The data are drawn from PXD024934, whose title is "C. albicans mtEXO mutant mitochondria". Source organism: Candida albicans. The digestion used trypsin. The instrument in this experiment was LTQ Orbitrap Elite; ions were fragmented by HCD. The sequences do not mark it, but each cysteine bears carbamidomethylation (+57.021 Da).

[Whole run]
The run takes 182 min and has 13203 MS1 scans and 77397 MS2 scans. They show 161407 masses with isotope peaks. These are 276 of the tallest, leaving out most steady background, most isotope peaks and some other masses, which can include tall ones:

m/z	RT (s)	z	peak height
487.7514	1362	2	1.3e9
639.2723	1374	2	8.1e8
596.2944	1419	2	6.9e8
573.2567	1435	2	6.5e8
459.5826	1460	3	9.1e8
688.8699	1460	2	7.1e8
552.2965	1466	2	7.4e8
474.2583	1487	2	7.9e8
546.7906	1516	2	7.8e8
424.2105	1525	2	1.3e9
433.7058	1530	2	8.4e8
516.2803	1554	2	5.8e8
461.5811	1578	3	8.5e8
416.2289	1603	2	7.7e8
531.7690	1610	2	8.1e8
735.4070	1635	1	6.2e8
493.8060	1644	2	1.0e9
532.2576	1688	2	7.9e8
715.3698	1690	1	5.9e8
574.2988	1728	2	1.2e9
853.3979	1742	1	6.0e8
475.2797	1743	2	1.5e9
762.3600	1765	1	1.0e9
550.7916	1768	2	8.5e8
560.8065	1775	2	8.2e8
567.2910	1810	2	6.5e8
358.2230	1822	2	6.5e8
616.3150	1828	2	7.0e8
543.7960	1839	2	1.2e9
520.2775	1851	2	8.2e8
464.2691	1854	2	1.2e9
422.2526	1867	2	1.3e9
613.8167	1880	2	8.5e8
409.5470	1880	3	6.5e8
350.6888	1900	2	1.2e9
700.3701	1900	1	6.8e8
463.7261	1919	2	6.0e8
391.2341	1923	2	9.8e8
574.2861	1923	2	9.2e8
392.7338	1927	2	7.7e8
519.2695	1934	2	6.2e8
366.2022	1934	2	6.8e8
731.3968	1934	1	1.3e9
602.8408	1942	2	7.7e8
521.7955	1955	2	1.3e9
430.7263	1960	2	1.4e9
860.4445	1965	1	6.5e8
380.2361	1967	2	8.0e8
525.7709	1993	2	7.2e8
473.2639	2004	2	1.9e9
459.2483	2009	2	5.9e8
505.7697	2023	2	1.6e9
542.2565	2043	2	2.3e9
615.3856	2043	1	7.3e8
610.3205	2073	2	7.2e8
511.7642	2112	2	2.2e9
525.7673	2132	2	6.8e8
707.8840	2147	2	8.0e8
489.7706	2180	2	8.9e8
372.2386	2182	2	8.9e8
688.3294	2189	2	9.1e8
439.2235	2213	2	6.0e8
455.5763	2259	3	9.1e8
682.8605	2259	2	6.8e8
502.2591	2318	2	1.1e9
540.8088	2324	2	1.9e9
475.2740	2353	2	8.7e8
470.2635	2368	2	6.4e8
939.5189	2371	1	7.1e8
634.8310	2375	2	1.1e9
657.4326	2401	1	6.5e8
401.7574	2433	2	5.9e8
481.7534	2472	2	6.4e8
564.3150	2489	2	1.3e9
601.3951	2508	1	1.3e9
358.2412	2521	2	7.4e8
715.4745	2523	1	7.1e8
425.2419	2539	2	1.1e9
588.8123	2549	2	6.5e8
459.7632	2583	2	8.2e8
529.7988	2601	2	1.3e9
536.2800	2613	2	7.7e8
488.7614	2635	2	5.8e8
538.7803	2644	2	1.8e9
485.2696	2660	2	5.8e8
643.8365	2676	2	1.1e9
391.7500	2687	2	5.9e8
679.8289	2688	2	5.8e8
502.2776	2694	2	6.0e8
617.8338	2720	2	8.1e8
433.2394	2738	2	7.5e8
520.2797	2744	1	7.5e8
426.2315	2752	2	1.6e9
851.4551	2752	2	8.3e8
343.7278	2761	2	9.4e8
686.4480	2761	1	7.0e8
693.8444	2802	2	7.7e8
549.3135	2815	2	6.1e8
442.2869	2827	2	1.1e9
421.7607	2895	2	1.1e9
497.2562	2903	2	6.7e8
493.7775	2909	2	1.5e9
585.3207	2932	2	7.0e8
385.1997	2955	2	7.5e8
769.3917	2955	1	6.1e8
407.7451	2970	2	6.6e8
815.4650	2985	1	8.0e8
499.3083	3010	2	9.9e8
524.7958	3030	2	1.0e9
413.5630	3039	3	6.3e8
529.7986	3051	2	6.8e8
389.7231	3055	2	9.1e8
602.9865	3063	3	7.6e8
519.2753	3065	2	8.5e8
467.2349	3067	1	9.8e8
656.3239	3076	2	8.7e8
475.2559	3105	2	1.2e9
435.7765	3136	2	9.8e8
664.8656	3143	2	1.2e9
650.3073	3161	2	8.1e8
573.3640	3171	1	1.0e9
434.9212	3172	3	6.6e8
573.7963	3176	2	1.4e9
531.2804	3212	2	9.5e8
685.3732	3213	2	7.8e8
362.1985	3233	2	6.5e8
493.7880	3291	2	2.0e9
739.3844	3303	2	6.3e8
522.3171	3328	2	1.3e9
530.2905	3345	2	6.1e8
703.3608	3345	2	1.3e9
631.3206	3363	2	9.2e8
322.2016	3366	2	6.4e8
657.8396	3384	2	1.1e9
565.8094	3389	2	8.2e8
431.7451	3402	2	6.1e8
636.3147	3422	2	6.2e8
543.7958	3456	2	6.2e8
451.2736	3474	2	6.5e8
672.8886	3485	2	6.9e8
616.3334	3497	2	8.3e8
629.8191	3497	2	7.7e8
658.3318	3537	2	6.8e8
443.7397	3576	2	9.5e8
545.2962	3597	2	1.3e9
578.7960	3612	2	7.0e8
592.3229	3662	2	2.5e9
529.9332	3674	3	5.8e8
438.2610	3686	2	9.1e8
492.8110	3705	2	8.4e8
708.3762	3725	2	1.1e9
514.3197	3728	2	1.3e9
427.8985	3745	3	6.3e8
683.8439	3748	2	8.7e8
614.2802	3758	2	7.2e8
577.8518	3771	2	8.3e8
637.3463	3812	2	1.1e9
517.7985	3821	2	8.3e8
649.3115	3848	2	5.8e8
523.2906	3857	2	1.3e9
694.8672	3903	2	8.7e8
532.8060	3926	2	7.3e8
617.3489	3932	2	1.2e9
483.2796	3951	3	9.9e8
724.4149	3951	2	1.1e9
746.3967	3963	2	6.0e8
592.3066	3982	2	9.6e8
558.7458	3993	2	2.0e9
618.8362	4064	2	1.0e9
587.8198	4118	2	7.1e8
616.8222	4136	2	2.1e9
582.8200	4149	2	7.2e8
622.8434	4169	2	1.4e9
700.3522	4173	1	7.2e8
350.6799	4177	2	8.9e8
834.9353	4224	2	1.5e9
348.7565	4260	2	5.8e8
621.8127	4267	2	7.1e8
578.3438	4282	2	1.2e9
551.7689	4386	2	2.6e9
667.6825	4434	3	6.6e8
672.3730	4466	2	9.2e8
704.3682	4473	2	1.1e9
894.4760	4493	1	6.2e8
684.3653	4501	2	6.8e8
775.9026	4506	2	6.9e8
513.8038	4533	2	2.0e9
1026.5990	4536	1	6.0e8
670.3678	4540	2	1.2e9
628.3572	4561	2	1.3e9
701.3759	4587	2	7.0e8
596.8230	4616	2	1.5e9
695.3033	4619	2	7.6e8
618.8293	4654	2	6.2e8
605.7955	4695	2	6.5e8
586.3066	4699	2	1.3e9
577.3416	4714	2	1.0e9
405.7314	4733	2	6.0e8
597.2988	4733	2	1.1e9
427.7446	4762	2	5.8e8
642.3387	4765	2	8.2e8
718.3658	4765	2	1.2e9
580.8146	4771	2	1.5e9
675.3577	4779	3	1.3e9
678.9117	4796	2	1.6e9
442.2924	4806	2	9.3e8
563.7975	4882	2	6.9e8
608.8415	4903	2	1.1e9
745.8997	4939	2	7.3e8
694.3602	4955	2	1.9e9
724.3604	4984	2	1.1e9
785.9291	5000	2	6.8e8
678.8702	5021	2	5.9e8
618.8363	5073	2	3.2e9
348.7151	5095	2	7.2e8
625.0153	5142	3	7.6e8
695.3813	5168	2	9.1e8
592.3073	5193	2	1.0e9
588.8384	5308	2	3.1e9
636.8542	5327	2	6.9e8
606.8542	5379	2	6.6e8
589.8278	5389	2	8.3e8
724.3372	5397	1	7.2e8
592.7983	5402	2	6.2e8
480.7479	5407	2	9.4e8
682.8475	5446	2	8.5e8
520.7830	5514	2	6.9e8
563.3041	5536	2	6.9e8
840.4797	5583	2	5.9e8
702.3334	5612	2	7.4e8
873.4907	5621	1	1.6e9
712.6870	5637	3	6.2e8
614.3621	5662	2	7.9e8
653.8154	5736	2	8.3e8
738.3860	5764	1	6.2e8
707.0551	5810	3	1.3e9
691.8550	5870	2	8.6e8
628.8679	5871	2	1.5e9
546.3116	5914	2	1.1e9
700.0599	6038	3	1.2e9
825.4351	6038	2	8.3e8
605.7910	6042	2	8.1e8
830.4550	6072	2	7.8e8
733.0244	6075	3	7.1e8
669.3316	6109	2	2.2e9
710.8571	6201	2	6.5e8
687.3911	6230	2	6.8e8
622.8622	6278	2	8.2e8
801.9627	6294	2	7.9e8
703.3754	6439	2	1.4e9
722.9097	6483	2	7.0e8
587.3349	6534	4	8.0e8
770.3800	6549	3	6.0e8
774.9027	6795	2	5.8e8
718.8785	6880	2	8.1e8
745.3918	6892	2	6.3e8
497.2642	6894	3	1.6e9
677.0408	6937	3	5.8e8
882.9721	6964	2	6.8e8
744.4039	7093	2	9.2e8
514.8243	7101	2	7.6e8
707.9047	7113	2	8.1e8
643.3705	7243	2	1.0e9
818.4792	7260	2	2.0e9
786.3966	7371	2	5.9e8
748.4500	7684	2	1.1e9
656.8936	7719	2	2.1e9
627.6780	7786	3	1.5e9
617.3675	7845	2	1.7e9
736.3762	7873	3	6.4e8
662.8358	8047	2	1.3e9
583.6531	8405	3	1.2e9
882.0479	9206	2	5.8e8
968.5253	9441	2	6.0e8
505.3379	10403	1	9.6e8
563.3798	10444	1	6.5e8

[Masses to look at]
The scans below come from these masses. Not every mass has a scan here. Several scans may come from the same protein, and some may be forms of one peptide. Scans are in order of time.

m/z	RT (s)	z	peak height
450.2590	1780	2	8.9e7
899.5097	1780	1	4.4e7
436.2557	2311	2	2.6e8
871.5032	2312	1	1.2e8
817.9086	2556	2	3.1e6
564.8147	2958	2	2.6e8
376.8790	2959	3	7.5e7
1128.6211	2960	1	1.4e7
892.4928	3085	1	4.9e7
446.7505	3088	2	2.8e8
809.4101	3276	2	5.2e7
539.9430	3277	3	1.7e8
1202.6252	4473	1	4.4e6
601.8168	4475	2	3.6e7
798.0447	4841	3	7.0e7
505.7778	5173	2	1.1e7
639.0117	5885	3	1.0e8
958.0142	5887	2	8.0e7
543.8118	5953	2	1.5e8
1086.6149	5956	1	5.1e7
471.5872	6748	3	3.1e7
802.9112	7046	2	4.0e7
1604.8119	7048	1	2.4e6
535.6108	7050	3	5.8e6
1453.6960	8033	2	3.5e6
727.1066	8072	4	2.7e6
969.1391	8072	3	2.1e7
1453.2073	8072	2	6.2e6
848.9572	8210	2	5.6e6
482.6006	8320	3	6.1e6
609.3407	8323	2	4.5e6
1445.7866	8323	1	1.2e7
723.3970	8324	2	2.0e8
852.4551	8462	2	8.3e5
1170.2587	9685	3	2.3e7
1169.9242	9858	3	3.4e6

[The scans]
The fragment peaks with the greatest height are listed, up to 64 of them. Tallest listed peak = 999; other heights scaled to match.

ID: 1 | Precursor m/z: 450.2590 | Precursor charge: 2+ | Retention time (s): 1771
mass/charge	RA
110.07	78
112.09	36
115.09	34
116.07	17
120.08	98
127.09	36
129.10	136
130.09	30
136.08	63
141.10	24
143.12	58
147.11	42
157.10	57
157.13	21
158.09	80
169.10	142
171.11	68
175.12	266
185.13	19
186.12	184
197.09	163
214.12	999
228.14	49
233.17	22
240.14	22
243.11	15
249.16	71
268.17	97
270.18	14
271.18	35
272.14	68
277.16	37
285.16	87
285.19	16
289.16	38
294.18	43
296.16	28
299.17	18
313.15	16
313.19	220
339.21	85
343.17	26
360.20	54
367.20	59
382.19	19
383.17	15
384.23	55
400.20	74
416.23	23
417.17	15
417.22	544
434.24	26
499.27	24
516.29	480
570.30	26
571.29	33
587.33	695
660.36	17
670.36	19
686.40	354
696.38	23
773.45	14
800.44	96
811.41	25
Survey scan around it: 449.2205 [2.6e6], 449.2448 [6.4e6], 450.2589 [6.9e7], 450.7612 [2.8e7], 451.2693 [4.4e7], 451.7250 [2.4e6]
Top hit: VNVAVGAGGR
Estimated confidence: almost certain, 99%
Close rivals: none
What each peak is: 112.09: immonium R-NH3, 129.10: internal VG-CO, 143.12: internal VA-CO, 157.10: internal VG, 158.09: y1-NH3, 171.11: internal VA, 175.12: y1, 186.12: a2, 197.09: b2-NH3, 214.12: b2, 228.14: internal AVG, 243.11: internal GAGG, 270.18: internal VAV, 272.14: y3-NH3, 285.16: internal NVA, 285.19: a3, 289.16: y3, 296.16: b3-NH3, 299.17: internal AVGA, 313.19: b3, 343.17: y4-NH3, 360.20: y4, 367.20: b4-NH3, 384.23: b4, 400.20: y5-NH3, 417.22: y5, 499.27: y6-NH3, 516.29: y6, 570.30: y7-NH3, 587.33: y7, 686.40: y8, 800.44: y9

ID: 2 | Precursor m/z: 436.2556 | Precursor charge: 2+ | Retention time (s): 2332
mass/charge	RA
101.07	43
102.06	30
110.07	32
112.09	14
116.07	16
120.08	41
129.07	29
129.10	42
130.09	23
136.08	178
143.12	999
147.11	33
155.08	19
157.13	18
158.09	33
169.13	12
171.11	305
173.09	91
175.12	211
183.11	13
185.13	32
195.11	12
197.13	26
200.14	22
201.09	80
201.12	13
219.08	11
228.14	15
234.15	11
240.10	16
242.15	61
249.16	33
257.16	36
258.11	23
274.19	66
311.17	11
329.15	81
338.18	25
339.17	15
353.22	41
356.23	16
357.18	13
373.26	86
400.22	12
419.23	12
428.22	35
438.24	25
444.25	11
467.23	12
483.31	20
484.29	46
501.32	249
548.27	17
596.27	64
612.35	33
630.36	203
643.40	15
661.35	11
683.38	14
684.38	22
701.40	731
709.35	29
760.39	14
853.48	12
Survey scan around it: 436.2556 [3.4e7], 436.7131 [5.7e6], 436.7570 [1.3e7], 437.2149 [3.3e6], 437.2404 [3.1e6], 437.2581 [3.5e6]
Top hit: GIAEQVVR
Estimated confidence: almost certain, 99%
Close rivals: none
What each peak is: 101.07: immonium Q, 102.06: immonium E, 112.09: immonium R-NH3, 143.12: a2, 157.13: internal IA-CO, 158.09: y1-NH3, 171.11: b2, 173.09: internal AE-CO, 175.12: y1, 185.13: internal IA, 200.14: internal QV-CO, 201.09: internal AE, 228.14: internal QV, 240.10: internal EQ-H2O, 242.15: b3, 257.16: y2-NH3, 258.11: internal EQ, 274.19: y2, 329.15: internal AEQ, 339.17: internal EQV-H2O, 356.23: y3-NH3, 357.18: internal EQV, 373.26: y3, 428.22: internal AEQV, 483.31: y4-H2O, 484.29: y4-NH3, 501.32: y4, 612.35: y5-H2O, 630.36: y5, 683.38: y6-H2O, 701.40: y6

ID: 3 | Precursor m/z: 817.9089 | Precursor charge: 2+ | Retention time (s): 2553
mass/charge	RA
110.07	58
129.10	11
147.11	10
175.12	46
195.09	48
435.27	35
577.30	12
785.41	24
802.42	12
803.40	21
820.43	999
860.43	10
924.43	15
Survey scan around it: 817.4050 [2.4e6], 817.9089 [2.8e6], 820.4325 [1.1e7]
Top hit: HGTTTIVPFRDDM(ox)K at M+1
Estimated confidence: about even, 60%
Close rivals: none
What each peak is: 110.07: immonium H, 129.10: y1-H2O, 147.11: y1, 195.09: b2, 785.41: prec-CH4SO²⁺, 924.43: y7

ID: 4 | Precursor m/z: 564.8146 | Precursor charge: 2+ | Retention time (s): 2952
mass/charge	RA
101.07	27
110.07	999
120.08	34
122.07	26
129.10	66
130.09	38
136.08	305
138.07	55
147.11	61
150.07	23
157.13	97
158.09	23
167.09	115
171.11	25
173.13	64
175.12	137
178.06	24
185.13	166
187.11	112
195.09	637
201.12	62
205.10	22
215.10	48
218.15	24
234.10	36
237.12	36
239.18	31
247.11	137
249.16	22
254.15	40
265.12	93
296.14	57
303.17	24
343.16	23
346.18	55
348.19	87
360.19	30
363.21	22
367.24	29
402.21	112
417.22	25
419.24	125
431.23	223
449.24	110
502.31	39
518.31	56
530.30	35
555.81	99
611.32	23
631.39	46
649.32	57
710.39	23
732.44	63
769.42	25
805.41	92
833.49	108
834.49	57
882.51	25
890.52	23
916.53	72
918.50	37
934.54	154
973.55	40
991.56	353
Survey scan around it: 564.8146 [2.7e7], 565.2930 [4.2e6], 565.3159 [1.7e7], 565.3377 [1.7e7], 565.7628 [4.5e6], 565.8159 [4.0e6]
Top hit: HGTTTIVPFR
Estimated confidence: almost certain, 99%
Close rivals: none
What each peak is: 110.07: immonium H, 120.08: immonium F, 158.09: y1-NH3, 167.09: a2, 175.12: y1, 195.09: b2, 296.14: b3, 402.21: y3-NH3, 419.24: y3, 518.31: y4, 555.81: prec-H2O²⁺, 611.32: b6, 631.39: y5, 710.39: b7, 732.44: y6, 833.49: y7, 916.53: y8-H2O, 934.54: y8, 973.55: y9-H2O, 991.56: y9

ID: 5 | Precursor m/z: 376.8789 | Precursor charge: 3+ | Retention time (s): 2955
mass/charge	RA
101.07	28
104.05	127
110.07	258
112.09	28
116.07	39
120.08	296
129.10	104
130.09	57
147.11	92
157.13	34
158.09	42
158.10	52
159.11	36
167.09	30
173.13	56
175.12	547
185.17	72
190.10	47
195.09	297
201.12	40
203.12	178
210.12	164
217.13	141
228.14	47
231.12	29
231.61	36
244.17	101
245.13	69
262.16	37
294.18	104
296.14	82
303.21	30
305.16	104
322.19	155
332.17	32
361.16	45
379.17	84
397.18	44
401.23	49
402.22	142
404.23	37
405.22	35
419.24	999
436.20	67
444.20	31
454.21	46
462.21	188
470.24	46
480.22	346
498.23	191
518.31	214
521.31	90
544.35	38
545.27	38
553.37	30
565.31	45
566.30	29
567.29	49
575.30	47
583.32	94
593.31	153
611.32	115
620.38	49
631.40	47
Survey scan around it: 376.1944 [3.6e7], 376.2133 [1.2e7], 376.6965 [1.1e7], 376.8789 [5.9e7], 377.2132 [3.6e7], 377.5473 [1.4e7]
Same neutral mass as scan 4, in a different charge state and at about the same time. Shared peaks include that scan's b2, b3, b6, y1, y3, y4 and y5.
Top hit: HGTTTIVPFR
Estimated confidence: almost certain, 99%
Close rivals: none
What each peak is: 110.07: immonium H, 112.09: immonium R-NH3, 120.08: immonium F, 158.09: y1-NH3, 167.09: a2, 175.12: y1, 195.09: b2, 210.12: y3²⁺, 217.13: internal PF-CO, 245.13: internal PF, 296.14: b3, 305.16: y2-NH3, 322.19: y2, 379.17: b4-H2O, 397.18: b4, 401.23: y3-H2O, 402.22: y3-NH3, 419.24: y3, 470.24: a5, 480.22: b5-H2O, 498.23: b5, 518.31: y4, 583.32: a6, 593.31: b6-H2O, 611.32: b6, 631.40: y5

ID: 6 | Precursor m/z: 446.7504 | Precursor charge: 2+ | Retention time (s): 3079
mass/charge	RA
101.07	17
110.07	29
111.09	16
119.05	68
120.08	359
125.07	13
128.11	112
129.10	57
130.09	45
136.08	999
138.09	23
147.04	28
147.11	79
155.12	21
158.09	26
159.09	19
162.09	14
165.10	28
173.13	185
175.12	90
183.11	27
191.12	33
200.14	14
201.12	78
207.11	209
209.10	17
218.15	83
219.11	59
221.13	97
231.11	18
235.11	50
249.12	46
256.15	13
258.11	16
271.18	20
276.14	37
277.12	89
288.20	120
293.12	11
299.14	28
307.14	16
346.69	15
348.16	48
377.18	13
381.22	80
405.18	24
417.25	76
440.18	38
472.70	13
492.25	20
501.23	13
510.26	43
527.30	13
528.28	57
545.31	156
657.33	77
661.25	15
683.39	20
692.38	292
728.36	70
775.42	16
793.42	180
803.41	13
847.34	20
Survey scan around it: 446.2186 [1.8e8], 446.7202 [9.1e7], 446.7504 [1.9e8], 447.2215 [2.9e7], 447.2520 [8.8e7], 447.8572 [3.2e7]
Top hit: VTFQEIR
Estimated confidence: almost certain, 99%
Close rivals: none
What each peak is: 101.07: immonium Q, 120.08: immonium F, 158.09: y1-NH3, 173.13: a2, 175.12: y1, 183.11: b2-H2O, 201.12: b2, 271.18: y2-NH3, 288.20: y2, 346.69: y5²⁺, 377.18: internal TFQ, 405.18: internal FQE, 417.25: y3, 527.30: y4-H2O, 528.28: y4-NH3, 545.31: y4, 692.38: y5, 775.42: y6-H2O, 793.42: y6
Likely also present: YAFEYAK, 2+, precursor 446.22. Ions: 147.11: y1, 218.15: y2, 235.11: b2, 381.22: y3, 510.26: y4, 657.33: y5, 728.36: y6

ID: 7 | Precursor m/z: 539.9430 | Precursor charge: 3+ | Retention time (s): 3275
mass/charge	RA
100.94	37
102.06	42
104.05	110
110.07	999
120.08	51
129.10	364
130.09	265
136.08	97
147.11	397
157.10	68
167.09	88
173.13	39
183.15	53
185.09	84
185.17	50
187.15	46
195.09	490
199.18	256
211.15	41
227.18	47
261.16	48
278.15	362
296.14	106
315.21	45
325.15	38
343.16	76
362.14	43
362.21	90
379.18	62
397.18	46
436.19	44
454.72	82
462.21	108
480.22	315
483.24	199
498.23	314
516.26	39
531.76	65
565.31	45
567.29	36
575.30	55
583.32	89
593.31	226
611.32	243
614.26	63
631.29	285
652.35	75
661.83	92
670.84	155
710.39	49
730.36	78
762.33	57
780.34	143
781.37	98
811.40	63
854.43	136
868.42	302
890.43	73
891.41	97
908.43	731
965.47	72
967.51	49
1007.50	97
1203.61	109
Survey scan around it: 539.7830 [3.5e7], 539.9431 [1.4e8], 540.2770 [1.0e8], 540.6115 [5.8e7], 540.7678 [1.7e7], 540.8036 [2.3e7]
Compared with scan 5, this peptide measures about 489.19 Da heavier. The peaks in common include scan 5's b2, b3, b4, b5 and b6. Shifted by that mass, divided by the ion's charge: scan 5's y3 to 908.43 (y7 here), y3²⁺ to 454.72 (y7²⁺ here), y4 to 1007.50 (y8 here).
Top hit: HGTTTIVPFRDDMK
Estimated confidence: almost certain, 99%
Close rivals: none
What each peak is: 104.05: immonium M, 110.07: immonium H, 120.08: immonium F, 129.10: y1-H2O, 130.09: y1-NH3, 147.11: y1, 167.09: a2, 195.09: b2, 278.15: y2, 296.14: b3, 379.18: b4-H2O, 397.18: b4, 454.72: y7²⁺, 480.22: b5-H2O, 498.23: b5, 516.26: internal PFRD, 583.32: a6, 593.31: b6-H2O, 611.32: b6, 631.29: internal PFRDD, 670.84: b12²⁺, 710.39: b7, 762.33: internal PFRDDM, 890.43: y7-H2O, 891.41: y7-NH3, 908.43: y7, 1007.50: y8

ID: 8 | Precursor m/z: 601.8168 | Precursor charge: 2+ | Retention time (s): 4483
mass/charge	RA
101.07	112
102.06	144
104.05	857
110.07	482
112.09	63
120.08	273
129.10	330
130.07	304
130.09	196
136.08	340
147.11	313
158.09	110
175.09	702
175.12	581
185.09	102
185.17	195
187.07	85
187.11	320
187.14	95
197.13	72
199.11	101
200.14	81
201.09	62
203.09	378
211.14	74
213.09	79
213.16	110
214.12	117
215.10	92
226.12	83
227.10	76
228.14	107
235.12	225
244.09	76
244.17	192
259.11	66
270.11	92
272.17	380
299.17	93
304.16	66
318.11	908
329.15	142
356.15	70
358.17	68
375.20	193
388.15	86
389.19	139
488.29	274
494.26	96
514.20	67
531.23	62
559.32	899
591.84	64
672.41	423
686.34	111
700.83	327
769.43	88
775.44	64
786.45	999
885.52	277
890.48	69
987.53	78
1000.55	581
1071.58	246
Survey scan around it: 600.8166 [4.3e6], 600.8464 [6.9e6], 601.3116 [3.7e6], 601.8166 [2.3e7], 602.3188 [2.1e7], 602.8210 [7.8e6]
Top hit: MADVNIALAER
Estimated confidence: almost certain, 99%
Close rivals: none
What each peak is: 102.06: immonium E, 104.05: immonium M, 112.09: immonium R-NH3, 158.09: y1-NH3, 175.09: a2, 175.12: y1, 187.07: internal AD, 187.11: internal DV-CO, 200.14: internal NI-CO, 201.09: internal AE, 203.09: b2, 214.12: internal VN, 215.10: internal DV, 228.14: internal NI, 299.17: internal NIA, 304.16: y2, 318.11: b3, 329.15: internal DVN, 358.17: y3-NH3, 375.20: y3, 488.29: y4, 514.20: b5-NH3, 531.23: b5, 559.32: y5, 672.41: y6, 769.43: y7-NH3, 786.45: y7, 885.52: y8, 1000.55: y9, 1071.58: y10

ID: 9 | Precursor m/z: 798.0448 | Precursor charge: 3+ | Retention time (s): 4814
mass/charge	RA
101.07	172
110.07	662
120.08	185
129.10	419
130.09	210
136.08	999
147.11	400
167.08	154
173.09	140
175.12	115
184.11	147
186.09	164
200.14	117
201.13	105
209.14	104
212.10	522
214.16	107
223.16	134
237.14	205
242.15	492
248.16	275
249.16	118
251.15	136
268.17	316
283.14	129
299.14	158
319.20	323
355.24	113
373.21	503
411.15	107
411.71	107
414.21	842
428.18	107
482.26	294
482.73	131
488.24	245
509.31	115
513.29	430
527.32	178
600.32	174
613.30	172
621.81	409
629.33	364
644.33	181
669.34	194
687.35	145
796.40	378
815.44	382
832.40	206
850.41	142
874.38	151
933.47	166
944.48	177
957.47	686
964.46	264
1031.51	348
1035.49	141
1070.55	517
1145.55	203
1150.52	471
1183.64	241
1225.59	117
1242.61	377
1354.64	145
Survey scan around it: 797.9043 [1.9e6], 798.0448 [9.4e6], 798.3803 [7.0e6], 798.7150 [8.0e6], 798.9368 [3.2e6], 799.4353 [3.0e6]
Top hit: YIHVSSYNADPNSESVFYATK
Estimated confidence: almost certain, 99%
Close rivals: none
What each peak is: 110.07: immonium H, 120.08: immonium F, 129.10: y1-H2O, 130.09: y1-NH3, 136.08: immonium Y, 147.11: y1, 184.11: internal PN-CO, 186.09: internal NA, 209.14: internal HV-CO, 212.10: internal PN, 223.16: internal IH-CO, 237.14: internal HV, 248.16: y2, 249.16: a2, 251.15: internal IH, 299.14: internal PNS, 319.20: y3, 414.21: b3, 428.18: internal PNSE, 482.26: y4, 482.73: b8²⁺, 513.29: b4, 600.32: b5, 613.30: y11-NH3²⁺, 621.81: y11²⁺, 629.33: y5, 669.34: b6-H2O, 687.35: b6, 815.44: y7, 832.40: b7-H2O, 850.41: b7, 944.48: y8, 964.46: b8, 1031.51: y9, 1035.49: b9, 1145.55: y10, 1150.52: b10, 1225.59: y11-NH3, 1242.61: y11
Likely also present: ATIQILGQQGVDPEK, 2+, precursor 798.93. Ions: 173.09: b2, 373.21: y3, 488.24: y4, 527.32: b5, 644.33: y6, 957.47: y9, 1070.55: y10, 1183.64: y11

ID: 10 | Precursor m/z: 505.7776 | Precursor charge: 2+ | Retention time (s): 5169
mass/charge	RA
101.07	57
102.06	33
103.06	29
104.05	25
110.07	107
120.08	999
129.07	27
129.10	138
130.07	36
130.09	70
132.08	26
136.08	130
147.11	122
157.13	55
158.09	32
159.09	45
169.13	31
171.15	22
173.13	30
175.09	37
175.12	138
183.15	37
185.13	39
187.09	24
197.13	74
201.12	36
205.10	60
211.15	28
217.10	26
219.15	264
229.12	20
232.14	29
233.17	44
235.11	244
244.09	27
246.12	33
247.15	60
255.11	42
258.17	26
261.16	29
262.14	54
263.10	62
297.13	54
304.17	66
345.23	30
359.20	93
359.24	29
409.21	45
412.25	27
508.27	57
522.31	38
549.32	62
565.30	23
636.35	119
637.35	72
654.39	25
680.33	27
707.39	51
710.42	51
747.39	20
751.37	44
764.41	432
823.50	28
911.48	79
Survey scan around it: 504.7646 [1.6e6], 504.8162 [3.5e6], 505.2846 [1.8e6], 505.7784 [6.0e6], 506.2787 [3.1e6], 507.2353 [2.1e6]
Top hit: VFGASGFLGR
Estimated confidence: almost certain, 99%
Close rivals: none
What each peak is: 101.07: internal GA-CO, 120.08: immonium F, 129.07: internal GA, 158.09: y1-NH3, 175.12: y1, 205.10: internal FG, 219.15: a2, 232.14: y2, 233.17: internal FL-CO, 247.15: b2, 261.16: internal FL, 304.17: b3, 345.23: y3, 549.32: y5, 636.35: y6, 707.39: y7, 747.39: y8-NH3, 764.41: y8, 911.48: y9

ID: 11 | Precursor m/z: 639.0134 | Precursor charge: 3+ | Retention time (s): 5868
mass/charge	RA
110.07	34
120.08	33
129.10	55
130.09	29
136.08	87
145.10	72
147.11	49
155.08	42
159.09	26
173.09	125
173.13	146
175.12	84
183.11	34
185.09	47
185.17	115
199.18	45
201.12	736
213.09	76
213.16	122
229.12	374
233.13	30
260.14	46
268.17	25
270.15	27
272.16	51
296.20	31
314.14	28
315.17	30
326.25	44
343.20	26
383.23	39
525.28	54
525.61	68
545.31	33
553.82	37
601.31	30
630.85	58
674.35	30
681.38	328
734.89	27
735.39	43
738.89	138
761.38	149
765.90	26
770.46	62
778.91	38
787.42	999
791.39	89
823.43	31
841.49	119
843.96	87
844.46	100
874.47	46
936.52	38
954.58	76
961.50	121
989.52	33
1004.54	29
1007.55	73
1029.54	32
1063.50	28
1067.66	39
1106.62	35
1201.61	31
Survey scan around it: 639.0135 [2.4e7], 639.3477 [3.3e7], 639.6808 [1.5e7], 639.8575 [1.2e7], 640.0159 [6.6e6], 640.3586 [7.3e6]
Top hit: DIIPDTTIVRPAPMYGR
Estimated confidence: highly likely, 90%
Close rivals: none
What each peak is: 136.08: immonium Y, 175.12: y1, 185.09: internal PD-CO, 185.17: internal IV-CO, 201.12: a2, 213.09: internal PD, 213.16: internal IV, 229.12: b2, 314.14: internal PDT, 525.28: y14³⁺, 525.61: y14³⁺ 13C, 553.82: b10-H2O²⁺, 630.85: y11²⁺, 681.38: y12²⁺, 738.89: y13²⁺, 778.91: y14-NH3²⁺, 787.42: y14²⁺, 791.39: y7, 843.96: y15²⁺, 844.46: y15²⁺ 13C, 1029.54: y9-NH3, 1106.62: b10-H2O
Likely also present: LSISISEAEVAR, 2+, precursor 637.85. Ions: 545.31: y5, 674.35: y6, 761.38: y7, 874.47: y8, 961.50: y9

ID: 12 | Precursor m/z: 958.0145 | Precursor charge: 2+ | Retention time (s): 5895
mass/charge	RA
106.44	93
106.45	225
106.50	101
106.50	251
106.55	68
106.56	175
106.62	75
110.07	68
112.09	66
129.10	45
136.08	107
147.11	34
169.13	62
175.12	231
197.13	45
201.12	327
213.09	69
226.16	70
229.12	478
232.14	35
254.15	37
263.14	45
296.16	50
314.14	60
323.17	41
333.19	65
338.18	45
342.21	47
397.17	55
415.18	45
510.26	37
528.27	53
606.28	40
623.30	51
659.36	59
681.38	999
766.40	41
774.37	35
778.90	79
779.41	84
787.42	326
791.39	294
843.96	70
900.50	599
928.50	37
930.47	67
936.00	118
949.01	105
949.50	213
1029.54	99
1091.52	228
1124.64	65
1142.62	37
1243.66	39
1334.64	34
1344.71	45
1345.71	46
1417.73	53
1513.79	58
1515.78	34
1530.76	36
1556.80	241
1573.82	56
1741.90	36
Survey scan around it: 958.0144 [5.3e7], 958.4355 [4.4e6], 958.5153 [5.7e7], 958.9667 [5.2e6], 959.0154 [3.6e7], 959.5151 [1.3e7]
Same neutral mass as scan 11, in a different charge state and at about the same time. The peaks in common include scan 11's b2, y1, y7, y12²⁺, y14²⁺ and y15²⁺.
Top hit: DIIPDTTIVRPAPMYGR
Estimated confidence: almost certain, 99%
Close rivals: none
What each peak is: 112.09: immonium R-NH3, 136.08: immonium Y, 175.12: y1, 201.12: a2, 213.09: internal PD, 229.12: b2, 232.14: y2, 314.14: internal PDT, 342.21: b3, 415.18: internal PDTT, 528.27: internal PDTTI, 606.28: y5-NH3, 623.30: y5, 681.38: y12²⁺, 774.37: y7-NH3, 778.90: y14-NH3²⁺, 779.41: y14-NH3²⁺ 13C, 787.42: y14²⁺, 791.39: y7, 843.96: y15²⁺, 900.50: y16²⁺, 930.47: y8-NH3, 949.01: prec-H2O²⁺, 949.50: prec-NH3²⁺, 1029.54: y9-NH3, 1124.64: b10, 1142.62: y10-NH3, 1243.66: y11-NH3, 1344.71: y12-NH3, 1345.71: y12-NH3 13C, 1556.80: y14-NH3, 1573.82: y14

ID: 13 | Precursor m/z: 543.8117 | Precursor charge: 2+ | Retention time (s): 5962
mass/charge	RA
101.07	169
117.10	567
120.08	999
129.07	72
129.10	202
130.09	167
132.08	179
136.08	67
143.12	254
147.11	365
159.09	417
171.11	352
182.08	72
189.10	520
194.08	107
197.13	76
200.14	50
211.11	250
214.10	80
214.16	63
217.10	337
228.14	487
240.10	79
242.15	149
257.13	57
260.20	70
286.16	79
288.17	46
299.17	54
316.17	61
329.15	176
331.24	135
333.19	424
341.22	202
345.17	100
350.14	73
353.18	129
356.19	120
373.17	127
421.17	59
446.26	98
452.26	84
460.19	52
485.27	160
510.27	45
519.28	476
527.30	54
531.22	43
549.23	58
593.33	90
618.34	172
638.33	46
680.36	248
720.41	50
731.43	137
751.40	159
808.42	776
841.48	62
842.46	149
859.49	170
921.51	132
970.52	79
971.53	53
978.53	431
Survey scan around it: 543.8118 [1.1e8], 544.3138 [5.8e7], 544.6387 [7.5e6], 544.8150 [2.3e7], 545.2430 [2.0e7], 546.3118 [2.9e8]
Top hit: VQQLVWWK
Estimated confidence: almost certain, 99%
Close rivals: none
What each peak is: 101.07: immonium Q, 129.10: y1-H2O, 130.09: y1-NH3, 147.11: y1, 159.09: immonium W, 200.14: a2, 211.11: b2-NH3, 228.14: b2, 316.17: y2-NH3, 333.19: y2, 341.22: internal QLV, 356.19: b3, 452.26: b4-NH3, 519.28: y3, 527.30: internal QLVW, 618.34: y4, 731.43: y5, 842.46: y6-NH3, 859.49: y6, 970.52: y7-NH3

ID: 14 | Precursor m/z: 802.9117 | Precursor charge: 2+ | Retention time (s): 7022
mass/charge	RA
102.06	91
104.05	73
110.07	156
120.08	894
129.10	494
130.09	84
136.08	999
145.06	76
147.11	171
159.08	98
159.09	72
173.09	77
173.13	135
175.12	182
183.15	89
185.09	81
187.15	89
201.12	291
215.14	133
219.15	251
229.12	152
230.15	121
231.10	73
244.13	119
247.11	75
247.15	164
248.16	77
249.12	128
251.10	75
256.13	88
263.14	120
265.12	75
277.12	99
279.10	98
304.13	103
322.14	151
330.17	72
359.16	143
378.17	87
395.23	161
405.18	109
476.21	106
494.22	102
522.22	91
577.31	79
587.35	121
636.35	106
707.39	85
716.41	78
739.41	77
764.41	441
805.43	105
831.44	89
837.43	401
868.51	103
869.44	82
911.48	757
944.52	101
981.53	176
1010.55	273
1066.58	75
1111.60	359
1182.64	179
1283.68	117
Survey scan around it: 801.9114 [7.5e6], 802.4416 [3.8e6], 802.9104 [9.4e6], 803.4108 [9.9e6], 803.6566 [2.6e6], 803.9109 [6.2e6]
Against scan 10, this peptide measures about 594.27 Da heavier. Recurring here: that scan's y1, y6, y7, y8 and y9.
Top hit: TGYTATVFGASGFLGR
Estimated confidence: almost certain, 99%
Close rivals: none
What each peak is: 120.08: immonium F, 136.08: immonium Y, 145.06: internal SG, 159.08: b2, 173.09: internal TA, 173.13: internal TV-CO, 175.12: y1, 201.12: internal TV, 219.15: internal VF-CO, 247.11: internal YT-H2O, 247.15: internal VF, 265.12: internal YT, 304.13: b3-H2O, 322.14: b3, 405.18: b4-H2O, 476.21: b5-H2O, 494.22: b5, 636.35: y6, 707.39: y7, 764.41: y8, 911.48: y9, 1010.55: y10, 1111.60: y11, 1182.64: y12, 1283.68: y13

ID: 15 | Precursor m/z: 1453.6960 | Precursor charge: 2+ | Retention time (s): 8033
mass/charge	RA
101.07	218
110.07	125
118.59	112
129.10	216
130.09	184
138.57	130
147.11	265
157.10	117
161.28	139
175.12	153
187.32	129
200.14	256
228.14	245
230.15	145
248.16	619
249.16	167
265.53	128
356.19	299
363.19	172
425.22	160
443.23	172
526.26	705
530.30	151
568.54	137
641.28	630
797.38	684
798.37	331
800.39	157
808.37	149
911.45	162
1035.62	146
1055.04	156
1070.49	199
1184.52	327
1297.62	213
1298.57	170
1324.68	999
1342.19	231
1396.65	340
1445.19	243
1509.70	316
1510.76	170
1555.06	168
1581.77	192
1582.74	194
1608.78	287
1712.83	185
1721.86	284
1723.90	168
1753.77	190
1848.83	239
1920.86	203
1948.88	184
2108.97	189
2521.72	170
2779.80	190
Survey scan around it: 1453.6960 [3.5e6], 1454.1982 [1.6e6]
Top hit: NLQSIEDSVAHSDIVIN(deam)CIGVDYDTK
Estimated confidence: about even, 45%
Close rivals: NLQSIEDSVAHSDIVINCIGVDYDTK at M+1, less likely, 10%
What each peak is for the first candidate: 101.07: immonium Q, 110.07: immonium H, 129.10: y1-H2O, 130.09: y1-NH3, 147.11: y1, 200.14: a2, 228.14: b2, 230.15: y2-H2O, 248.16: y2, 356.19: b3, 363.19: y3, 425.22: b4-H2O, 443.23: b4, 526.26: y4, 641.28: y5, 797.38: y7, 800.39: b7, 1070.49: y9, 1396.65: b13, 1445.19: prec-NH3²⁺, 1510.76: y13, 1608.78: b15, 1712.83: y15, 1721.86: b16

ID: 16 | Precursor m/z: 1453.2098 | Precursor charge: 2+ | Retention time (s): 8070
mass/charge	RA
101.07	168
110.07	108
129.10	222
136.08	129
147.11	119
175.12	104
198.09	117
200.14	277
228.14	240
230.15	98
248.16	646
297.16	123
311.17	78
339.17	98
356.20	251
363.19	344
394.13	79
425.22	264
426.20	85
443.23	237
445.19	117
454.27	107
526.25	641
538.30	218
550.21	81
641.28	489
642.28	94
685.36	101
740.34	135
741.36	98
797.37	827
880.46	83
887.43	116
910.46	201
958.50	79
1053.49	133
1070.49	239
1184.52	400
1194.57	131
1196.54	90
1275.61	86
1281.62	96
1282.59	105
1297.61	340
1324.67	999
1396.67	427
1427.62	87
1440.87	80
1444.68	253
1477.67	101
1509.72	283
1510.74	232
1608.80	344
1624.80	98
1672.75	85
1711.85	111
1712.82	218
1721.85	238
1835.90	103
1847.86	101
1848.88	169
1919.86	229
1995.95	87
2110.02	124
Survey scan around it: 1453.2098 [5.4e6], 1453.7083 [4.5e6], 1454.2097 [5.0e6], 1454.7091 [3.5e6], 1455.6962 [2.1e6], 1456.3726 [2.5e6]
Top hit: NLQSIEDSVAHSDIVINCIGVDYDTK
Estimated confidence: almost certain, 99%
Close rivals: none
What each peak is: 101.07: immonium Q, 110.07: immonium H, 129.10: y1-H2O, 136.08: immonium Y, 147.11: y1, 200.14: a2, 228.14: b2, 230.15: y2-H2O, 248.16: y2, 339.17: b3-NH3, 356.20: b3, 363.19: y3, 394.13: internal DYD, 425.22: b4-H2O, 426.20: b4-NH3, 443.23: b4, 445.19: internal SIED, 526.25: y4, 538.30: b5-H2O, 641.28: y5, 685.36: b6, 740.34: y6, 797.37: y7, 910.46: y8, 1070.49: y9, 1184.52: y10, 1194.57: b11, 1275.61: y23²⁺, 1281.62: b12, 1297.61: y11, 1396.67: y12, 1444.68: prec-NH3²⁺, 1509.72: b14, 1608.80: b15, 1624.80: y14, 1711.85: y15, 1721.85: b16, 1835.90: b17, 1848.88: y16, 1995.95: b18

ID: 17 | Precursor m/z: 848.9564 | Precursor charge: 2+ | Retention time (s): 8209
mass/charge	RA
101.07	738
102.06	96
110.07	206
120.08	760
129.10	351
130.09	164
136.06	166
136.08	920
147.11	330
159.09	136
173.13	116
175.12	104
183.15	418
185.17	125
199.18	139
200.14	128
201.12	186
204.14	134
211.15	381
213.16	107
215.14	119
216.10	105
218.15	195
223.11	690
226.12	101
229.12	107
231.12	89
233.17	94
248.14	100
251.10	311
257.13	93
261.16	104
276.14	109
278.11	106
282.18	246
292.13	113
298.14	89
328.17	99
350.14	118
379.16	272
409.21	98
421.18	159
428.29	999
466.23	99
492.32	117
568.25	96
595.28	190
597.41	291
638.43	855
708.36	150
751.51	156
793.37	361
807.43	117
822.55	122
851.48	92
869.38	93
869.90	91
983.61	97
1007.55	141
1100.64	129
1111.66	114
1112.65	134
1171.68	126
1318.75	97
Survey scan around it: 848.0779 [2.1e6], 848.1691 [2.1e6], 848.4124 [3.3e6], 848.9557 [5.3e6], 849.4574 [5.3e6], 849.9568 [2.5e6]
Top hit: SYQFADYAIPLPLAK
Estimated confidence: almost certain, 99%
Close rivals: none
What each peak is: 101.07: immonium Q, 120.08: immonium F, 129.10: y1-H2O, 130.09: y1-NH3, 136.08: immonium Y, 147.11: y1, 183.15: internal IP-CO, 200.14: y2-H2O, 201.12: y2-NH3, 211.15: internal IP, 218.15: y2, 223.11: a2, 248.14: internal QF-CO, 251.10: b2, 276.14: internal QF, 282.18: internal AIP, 292.13: internal YQ, 350.14: internal ADY, 379.16: b3, 428.29: y4, 492.32: internal PLPLA, 638.43: y6, 751.51: y7, 822.55: y8, 1100.64: y10, 1171.68: y11, 1318.75: y12

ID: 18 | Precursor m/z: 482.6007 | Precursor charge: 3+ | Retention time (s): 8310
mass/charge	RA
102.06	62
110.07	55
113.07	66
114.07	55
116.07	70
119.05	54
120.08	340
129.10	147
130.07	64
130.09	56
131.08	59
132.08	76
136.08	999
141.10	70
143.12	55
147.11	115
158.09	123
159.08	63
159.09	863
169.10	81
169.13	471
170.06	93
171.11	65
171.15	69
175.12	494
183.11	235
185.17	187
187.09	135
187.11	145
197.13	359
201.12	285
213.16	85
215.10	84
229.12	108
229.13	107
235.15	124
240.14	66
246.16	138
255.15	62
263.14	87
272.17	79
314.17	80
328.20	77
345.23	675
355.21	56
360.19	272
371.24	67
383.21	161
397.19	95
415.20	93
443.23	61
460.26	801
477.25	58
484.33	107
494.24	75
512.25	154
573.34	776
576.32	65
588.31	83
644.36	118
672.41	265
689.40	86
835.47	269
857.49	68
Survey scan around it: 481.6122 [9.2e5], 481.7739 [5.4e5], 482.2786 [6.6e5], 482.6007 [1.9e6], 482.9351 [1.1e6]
Top hit: EVWPVYVLDVAR
Estimated confidence: almost certain, 99%
Close rivals: none
What each peak is: 102.06: a1, 136.08: immonium Y, 143.12: internal VA-CO, 158.09: y1-NH3, 159.09: immonium W, 169.13: internal PV-CO, 171.11: internal VA, 175.12: y1, 185.17: internal VL-CO, 187.11: internal DV-CO, 197.13: internal PV, 201.12: a2, 213.16: internal VL, 215.10: internal DV, 229.12: b2, 229.13: y2-NH3, 235.15: internal VY-CO, 246.16: y2, 263.14: internal VY, 328.20: y3-NH3, 345.23: y3, 360.19: internal PVY, 383.21: internal VWP, 397.19: b3-H2O, 415.20: b3, 443.23: y4-NH3, 460.26: y4, 494.24: b4-H2O, 512.25: b4, 573.34: y5, 672.41: y6, 835.47: y7

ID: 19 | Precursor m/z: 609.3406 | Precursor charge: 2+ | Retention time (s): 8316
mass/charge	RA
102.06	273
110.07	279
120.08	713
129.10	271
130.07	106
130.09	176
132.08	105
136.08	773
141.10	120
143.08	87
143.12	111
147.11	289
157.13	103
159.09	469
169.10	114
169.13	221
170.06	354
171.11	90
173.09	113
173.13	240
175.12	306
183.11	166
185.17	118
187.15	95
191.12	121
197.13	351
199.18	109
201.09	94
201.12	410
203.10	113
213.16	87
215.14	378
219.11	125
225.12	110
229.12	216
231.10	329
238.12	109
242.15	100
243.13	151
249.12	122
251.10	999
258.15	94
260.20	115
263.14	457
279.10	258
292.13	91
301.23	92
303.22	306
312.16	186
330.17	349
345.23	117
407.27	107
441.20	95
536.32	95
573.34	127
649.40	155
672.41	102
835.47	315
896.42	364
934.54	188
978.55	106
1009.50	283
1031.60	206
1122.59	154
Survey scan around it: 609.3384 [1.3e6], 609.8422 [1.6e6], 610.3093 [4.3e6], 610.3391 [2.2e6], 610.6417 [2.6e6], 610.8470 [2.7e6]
Compared with scan 18, this peptide measures about 228.11 Da lighter. Recurring here: scan 18's y1, y3, y5, y6 and y7.
Top hit: WPVYVLDVAR
Estimated confidence: highly likely, 95%
Close rivals: none
What each peak is: 136.08: immonium Y, 159.09: immonium W, 175.12: y1, 345.23: y3, 573.34: y5, 672.41: y6, 835.47: y7, 934.54: y8, 1031.60: y9

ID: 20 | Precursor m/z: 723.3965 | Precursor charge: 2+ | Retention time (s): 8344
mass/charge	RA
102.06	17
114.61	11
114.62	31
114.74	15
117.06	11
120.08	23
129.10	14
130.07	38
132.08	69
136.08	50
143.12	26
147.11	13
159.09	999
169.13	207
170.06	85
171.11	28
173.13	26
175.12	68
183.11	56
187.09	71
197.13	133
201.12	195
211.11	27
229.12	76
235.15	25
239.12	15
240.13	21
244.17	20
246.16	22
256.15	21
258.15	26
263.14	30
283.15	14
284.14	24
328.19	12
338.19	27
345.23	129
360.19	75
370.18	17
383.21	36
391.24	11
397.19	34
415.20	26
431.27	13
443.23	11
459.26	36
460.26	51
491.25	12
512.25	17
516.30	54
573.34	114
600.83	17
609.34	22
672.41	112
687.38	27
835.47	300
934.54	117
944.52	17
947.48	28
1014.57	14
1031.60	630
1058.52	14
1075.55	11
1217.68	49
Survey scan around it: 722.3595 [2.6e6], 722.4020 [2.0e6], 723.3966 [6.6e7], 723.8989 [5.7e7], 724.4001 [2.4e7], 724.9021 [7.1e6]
Same neutral mass as scan 18, at another charge. Recurring here: that scan's b4, y1, y2, y3, y4, y5, y6 and y7.
Top hit: EVWPVYVLDVAR
Estimated confidence: almost certain, 99%
Close rivals: none
What each peak is: 102.06: a1, 136.08: immonium Y, 143.12: internal VA-CO, 159.09: immonium W, 169.13: internal PV-CO, 171.11: internal VA, 175.12: y1, 197.13: internal PV, 201.12: a2, 211.11: b2-H2O, 229.12: b2, 235.15: internal VY-CO, 246.16: y2, 256.15: internal WP-CO, 263.14: internal VY, 284.14: internal WP, 328.19: y6-NH3²⁺, 345.23: y3, 360.19: internal PVY, 383.21: internal VWP, 397.19: b3-H2O, 415.20: b3, 443.23: y4-NH3, 459.26: y8-NH3²⁺, 460.26: y4, 491.25: internal YVLD, 512.25: b4, 516.30: y9²⁺, 573.34: y5, 600.83: y10-NH3²⁺, 609.34: y10²⁺, 672.41: y6, 687.38: internal PVYVLD, 835.47: y7, 934.54: y8, 1014.57: y9-NH3, 1031.60: y9, 1217.68: y10

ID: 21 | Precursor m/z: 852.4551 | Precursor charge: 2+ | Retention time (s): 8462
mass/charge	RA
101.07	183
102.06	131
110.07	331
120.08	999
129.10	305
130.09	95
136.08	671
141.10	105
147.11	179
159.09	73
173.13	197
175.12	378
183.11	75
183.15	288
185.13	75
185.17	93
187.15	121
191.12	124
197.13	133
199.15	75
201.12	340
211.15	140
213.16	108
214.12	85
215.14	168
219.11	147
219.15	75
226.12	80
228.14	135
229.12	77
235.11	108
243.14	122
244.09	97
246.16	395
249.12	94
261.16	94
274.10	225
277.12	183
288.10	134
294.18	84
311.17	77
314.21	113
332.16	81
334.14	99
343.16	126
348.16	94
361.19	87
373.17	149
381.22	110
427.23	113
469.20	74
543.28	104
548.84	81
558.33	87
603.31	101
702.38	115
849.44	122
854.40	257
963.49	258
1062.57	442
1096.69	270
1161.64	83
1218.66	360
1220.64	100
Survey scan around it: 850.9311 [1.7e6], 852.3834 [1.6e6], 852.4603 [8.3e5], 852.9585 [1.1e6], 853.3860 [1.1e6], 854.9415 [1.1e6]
Top hit: VTGDLGVVNFVEIDAR
Estimated confidence: almost certain, 99%
Close rivals: none
What each peak is: 102.06: immonium E, 120.08: immonium F, 173.13: a2, 175.12: y1, 183.11: b2-H2O, 201.12: b2, 246.16: y2, 274.10: internal TGD, 343.16: internal GDLG, 361.19: y3, 373.17: b4, 543.28: b6, 603.31: y5, 702.38: y6, 849.44: y7, 963.49: y8, 1062.57: y9, 1161.64: y10, 1218.66: y11

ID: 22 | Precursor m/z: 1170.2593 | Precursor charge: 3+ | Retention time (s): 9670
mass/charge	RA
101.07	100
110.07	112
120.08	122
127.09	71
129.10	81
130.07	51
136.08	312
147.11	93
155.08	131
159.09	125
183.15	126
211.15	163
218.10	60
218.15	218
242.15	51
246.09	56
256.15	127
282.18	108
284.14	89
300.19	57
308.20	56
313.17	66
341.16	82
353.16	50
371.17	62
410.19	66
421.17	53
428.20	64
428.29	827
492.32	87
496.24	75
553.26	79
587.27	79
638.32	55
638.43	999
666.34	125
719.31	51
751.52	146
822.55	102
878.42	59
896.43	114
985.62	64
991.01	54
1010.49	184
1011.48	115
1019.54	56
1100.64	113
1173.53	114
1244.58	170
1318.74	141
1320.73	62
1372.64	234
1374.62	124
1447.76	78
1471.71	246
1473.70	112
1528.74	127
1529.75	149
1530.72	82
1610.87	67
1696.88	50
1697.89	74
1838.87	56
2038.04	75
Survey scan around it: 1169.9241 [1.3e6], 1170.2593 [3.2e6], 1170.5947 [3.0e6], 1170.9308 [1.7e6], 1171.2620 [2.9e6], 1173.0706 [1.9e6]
Relative to scan 17, the neutral mass is about 1811.86 Da heavier. Recurring here: that scan's y1, y2, y4, y6, y7, y8, y10 and y12.
Top hit: NMIHGITENYAQVGPWSYQ(deam)FADYAIPLPLAK
Estimated confidence: more likely than not, 80%
Close rivals: NMIHGITENYAQVGPWSYQFADYAIPLPLAK at M+1, less likely, 15%
What each peak is for the first candidate: 101.07: immonium Q, 110.07: immonium H, 120.08: immonium F, 127.09: internal GP-CO, 129.10: y1-H2O, 136.08: immonium Y, 147.11: y1, 155.08: internal GP, 159.09: immonium W, 183.15: internal IP-CO, 211.15: internal IP, 218.10: a2, 218.15: y2, 246.09: b2, 256.15: internal PW-CO, 282.18: internal AIP, 284.14: internal PW, 308.20: internal PLP, 341.16: b3-H2O, 353.16: internal PWS-H2O, 371.17: internal PWS, 421.17: internal ADYA, 428.20: internal GPWS, 428.29: y4, 492.32: internal PLPLA, 496.24: b4, 553.26: b5, 587.27: b10²⁺, 638.43: y6, 666.34: b6, 751.52: y7, 822.55: y8, 878.42: b8-H2O, 896.43: b8, 985.62: y9, 991.01: y17²⁺, 1010.49: b9, 1019.54: y18²⁺, 1100.64: y10, 1173.53: b10, 1244.58: b11, 1318.74: y12, 1372.64: b12, 1447.76: y13, 1471.71: b13, 1528.74: b14, 1610.87: y14, 1697.89: y15, 2038.04: y18

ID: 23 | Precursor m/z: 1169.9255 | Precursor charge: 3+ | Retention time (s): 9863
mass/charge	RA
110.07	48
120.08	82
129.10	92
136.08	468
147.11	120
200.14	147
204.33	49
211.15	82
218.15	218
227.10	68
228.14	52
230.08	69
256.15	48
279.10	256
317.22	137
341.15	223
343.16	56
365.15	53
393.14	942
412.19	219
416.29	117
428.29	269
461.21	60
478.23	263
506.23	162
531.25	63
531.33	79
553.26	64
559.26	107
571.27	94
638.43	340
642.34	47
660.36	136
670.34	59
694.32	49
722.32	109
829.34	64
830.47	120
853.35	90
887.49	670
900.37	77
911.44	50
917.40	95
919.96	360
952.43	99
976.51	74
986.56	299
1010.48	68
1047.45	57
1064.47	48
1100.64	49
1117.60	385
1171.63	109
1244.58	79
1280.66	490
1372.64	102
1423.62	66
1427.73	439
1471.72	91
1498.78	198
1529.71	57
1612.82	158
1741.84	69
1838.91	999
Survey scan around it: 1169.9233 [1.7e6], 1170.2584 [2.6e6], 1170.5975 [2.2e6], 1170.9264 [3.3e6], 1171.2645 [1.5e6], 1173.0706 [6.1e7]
Against scan 17, the neutral mass is about 1810.86 Da heavier. The peaks in common include that scan's y1, y2, y4, y6 and y10.
Top hit: NMIHGITENYAQVGPWSYQFADYAIPLPLAK
Estimated confidence: highly likely, 90%
Close rivals: none
What each peak is: 110.07: immonium H, 120.08: immonium F, 129.10: y1-H2O, 136.08: immonium Y, 147.11: y1, 200.14: y2-H2O, 218.15: y2, 428.29: y4, 553.26: b5, 638.43: y6, 1010.48: b9, 1100.64: y10, 1244.58: b11, 1372.64: b12, 1471.72: b13

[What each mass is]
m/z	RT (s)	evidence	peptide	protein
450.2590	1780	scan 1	VNVAVGAGGR	NAD-dependent epimerase/dehydratase domain-containing protein (A0A1D8PJA6)
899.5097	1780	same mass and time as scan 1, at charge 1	VNVAVGAGGR	NAD-dependent epimerase/dehydratase domain-containing protein (A0A1D8PJA6)
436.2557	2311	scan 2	GIAEQVVR	NAD-dependent epimerase/dehydratase domain-containing protein (A0A1D8PJA6)
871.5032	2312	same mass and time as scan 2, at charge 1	GIAEQVVR	NAD-dependent epimerase/dehydratase domain-containing protein (A0A1D8PJA6)
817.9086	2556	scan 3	HGTTTIVPFRDDM(ox)K at M+1 (uncertain)	NAD-dependent epimerase/dehydratase domain-containing protein (A0A1D8PJA6), if the peptide is right
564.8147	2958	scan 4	HGTTTIVPFR	NAD-dependent epimerase/dehydratase domain-containing protein (A0A1D8PJA6)
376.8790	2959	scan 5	HGTTTIVPFR	NAD-dependent epimerase/dehydratase domain-containing protein (A0A1D8PJA6)
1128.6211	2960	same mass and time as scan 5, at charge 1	HGTTTIVPFR	NAD-dependent epimerase/dehydratase domain-containing protein (A0A1D8PJA6)
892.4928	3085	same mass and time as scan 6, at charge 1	VTFQEIR	NAD-dependent epimerase/dehydratase domain-containing protein (A0A1D8PJA6)
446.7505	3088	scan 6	VTFQEIR	NAD-dependent epimerase/dehydratase domain-containing protein (A0A1D8PJA6)
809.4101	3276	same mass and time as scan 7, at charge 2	HGTTTIVPFRDDMK	NAD-dependent epimerase/dehydratase domain-containing protein (A0A1D8PJA6)
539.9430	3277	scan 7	HGTTTIVPFRDDMK	NAD-dependent epimerase/dehydratase domain-containing protein (A0A1D8PJA6)
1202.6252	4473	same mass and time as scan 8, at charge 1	MADVNIALAER	NAD-dependent epimerase/dehydratase domain-containing protein (A0A1D8PJA6)
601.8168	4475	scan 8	MADVNIALAER	NAD-dependent epimerase/dehydratase domain-containing protein (A0A1D8PJA6)
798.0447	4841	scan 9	YIHVSSYNADPNSESVFYATK	NAD-dependent epimerase/dehydratase domain-containing protein (A0A1D8PJA6)
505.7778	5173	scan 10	VFGASGFLGR	NAD-dependent epimerase/dehydratase domain-containing protein (A0A1D8PJA6)
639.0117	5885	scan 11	DIIPDTTIVRPAPMYGR	NAD-dependent epimerase/dehydratase domain-containing protein (A0A1D8PJA6)
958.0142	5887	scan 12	DIIPDTTIVRPAPMYGR	NAD-dependent epimerase/dehydratase domain-containing protein (A0A1D8PJA6)
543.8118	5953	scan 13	VQQLVWWK	NAD-dependent epimerase/dehydratase domain-containing protein (A0A1D8PJA6)
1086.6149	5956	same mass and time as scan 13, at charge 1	VQQLVWWK	NAD-dependent epimerase/dehydratase domain-containing protein (A0A1D8PJA6)
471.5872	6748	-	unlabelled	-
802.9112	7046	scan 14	TGYTATVFGASGFLGR	NAD-dependent epimerase/dehydratase domain-containing protein (A0A1D8PJA6)
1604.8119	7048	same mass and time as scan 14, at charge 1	TGYTATVFGASGFLGR	NAD-dependent epimerase/dehydratase domain-containing protein (A0A1D8PJA6)
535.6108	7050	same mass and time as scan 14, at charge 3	TGYTATVFGASGFLGR	NAD-dependent epimerase/dehydratase domain-containing protein (A0A1D8PJA6)
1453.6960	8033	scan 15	NLQSIEDSVAHSDIVIN(deam)CIGVDYDTK (only a guess)	NAD-dependent epimerase/dehydratase domain-containing protein (A0A1D8PJA6), if the peptide is right
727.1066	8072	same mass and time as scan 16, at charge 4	NLQSIEDSVAHSDIVINCIGVDYDTK	NAD-dependent epimerase/dehydratase domain-containing protein (A0A1D8PJA6)
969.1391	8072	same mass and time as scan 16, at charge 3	NLQSIEDSVAHSDIVINCIGVDYDTK	NAD-dependent epimerase/dehydratase domain-containing protein (A0A1D8PJA6)
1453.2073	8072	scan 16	NLQSIEDSVAHSDIVINCIGVDYDTK	NAD-dependent epimerase/dehydratase domain-containing protein (A0A1D8PJA6)
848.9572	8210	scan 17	SYQFADYAIPLPLAK	NAD-dependent epimerase/dehydratase domain-containing protein (A0A1D8PJA6)
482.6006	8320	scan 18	EVWPVYVLDVAR	NAD-dependent epimerase/dehydratase domain-containing protein (A0A1D8PJA6)
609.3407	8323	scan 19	WPVYVLDVAR	NAD-dependent epimerase/dehydratase domain-containing protein (A0A1D8PJA6)
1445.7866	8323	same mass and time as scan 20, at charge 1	EVWPVYVLDVAR	NAD-dependent epimerase/dehydratase domain-containing protein (A0A1D8PJA6)
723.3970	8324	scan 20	EVWPVYVLDVAR	NAD-dependent epimerase/dehydratase domain-containing protein (A0A1D8PJA6)
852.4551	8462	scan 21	VTGDLGVVNFVEIDAR	NAD-dependent epimerase/dehydratase domain-containing protein (A0A1D8PJA6)
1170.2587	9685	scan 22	NMIHGITENYAQVGPWSYQ(deam)FADYAIPLPLAK (uncertain)	NAD-dependent epimerase/dehydratase domain-containing protein (A0A1D8PJA6)
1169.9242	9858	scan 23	NMIHGITENYAQVGPWSYQFADYAIPLPLAK	NAD-dependent epimerase/dehydratase domain-containing protein (A0A1D8PJA6)

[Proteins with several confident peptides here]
- Scans 1, 2, 4, 5, 6, 7, 8, 9, 10, 11, 12, 13, 14, 16, 17, 18, 19, 20, 21, 22 and 23: 17 peptides of NAD-dependent epimerase/dehydratase domain-containing protein (CAALFM_C301610WA, A0A1D8PJA6). These scans cover residues 38-47, 51-66, 75-88, 94-135, 139-149, 162-207, 230-241, 265-302 and 307-314 of its 386 residues. Scans 3 and 15 may belong here too.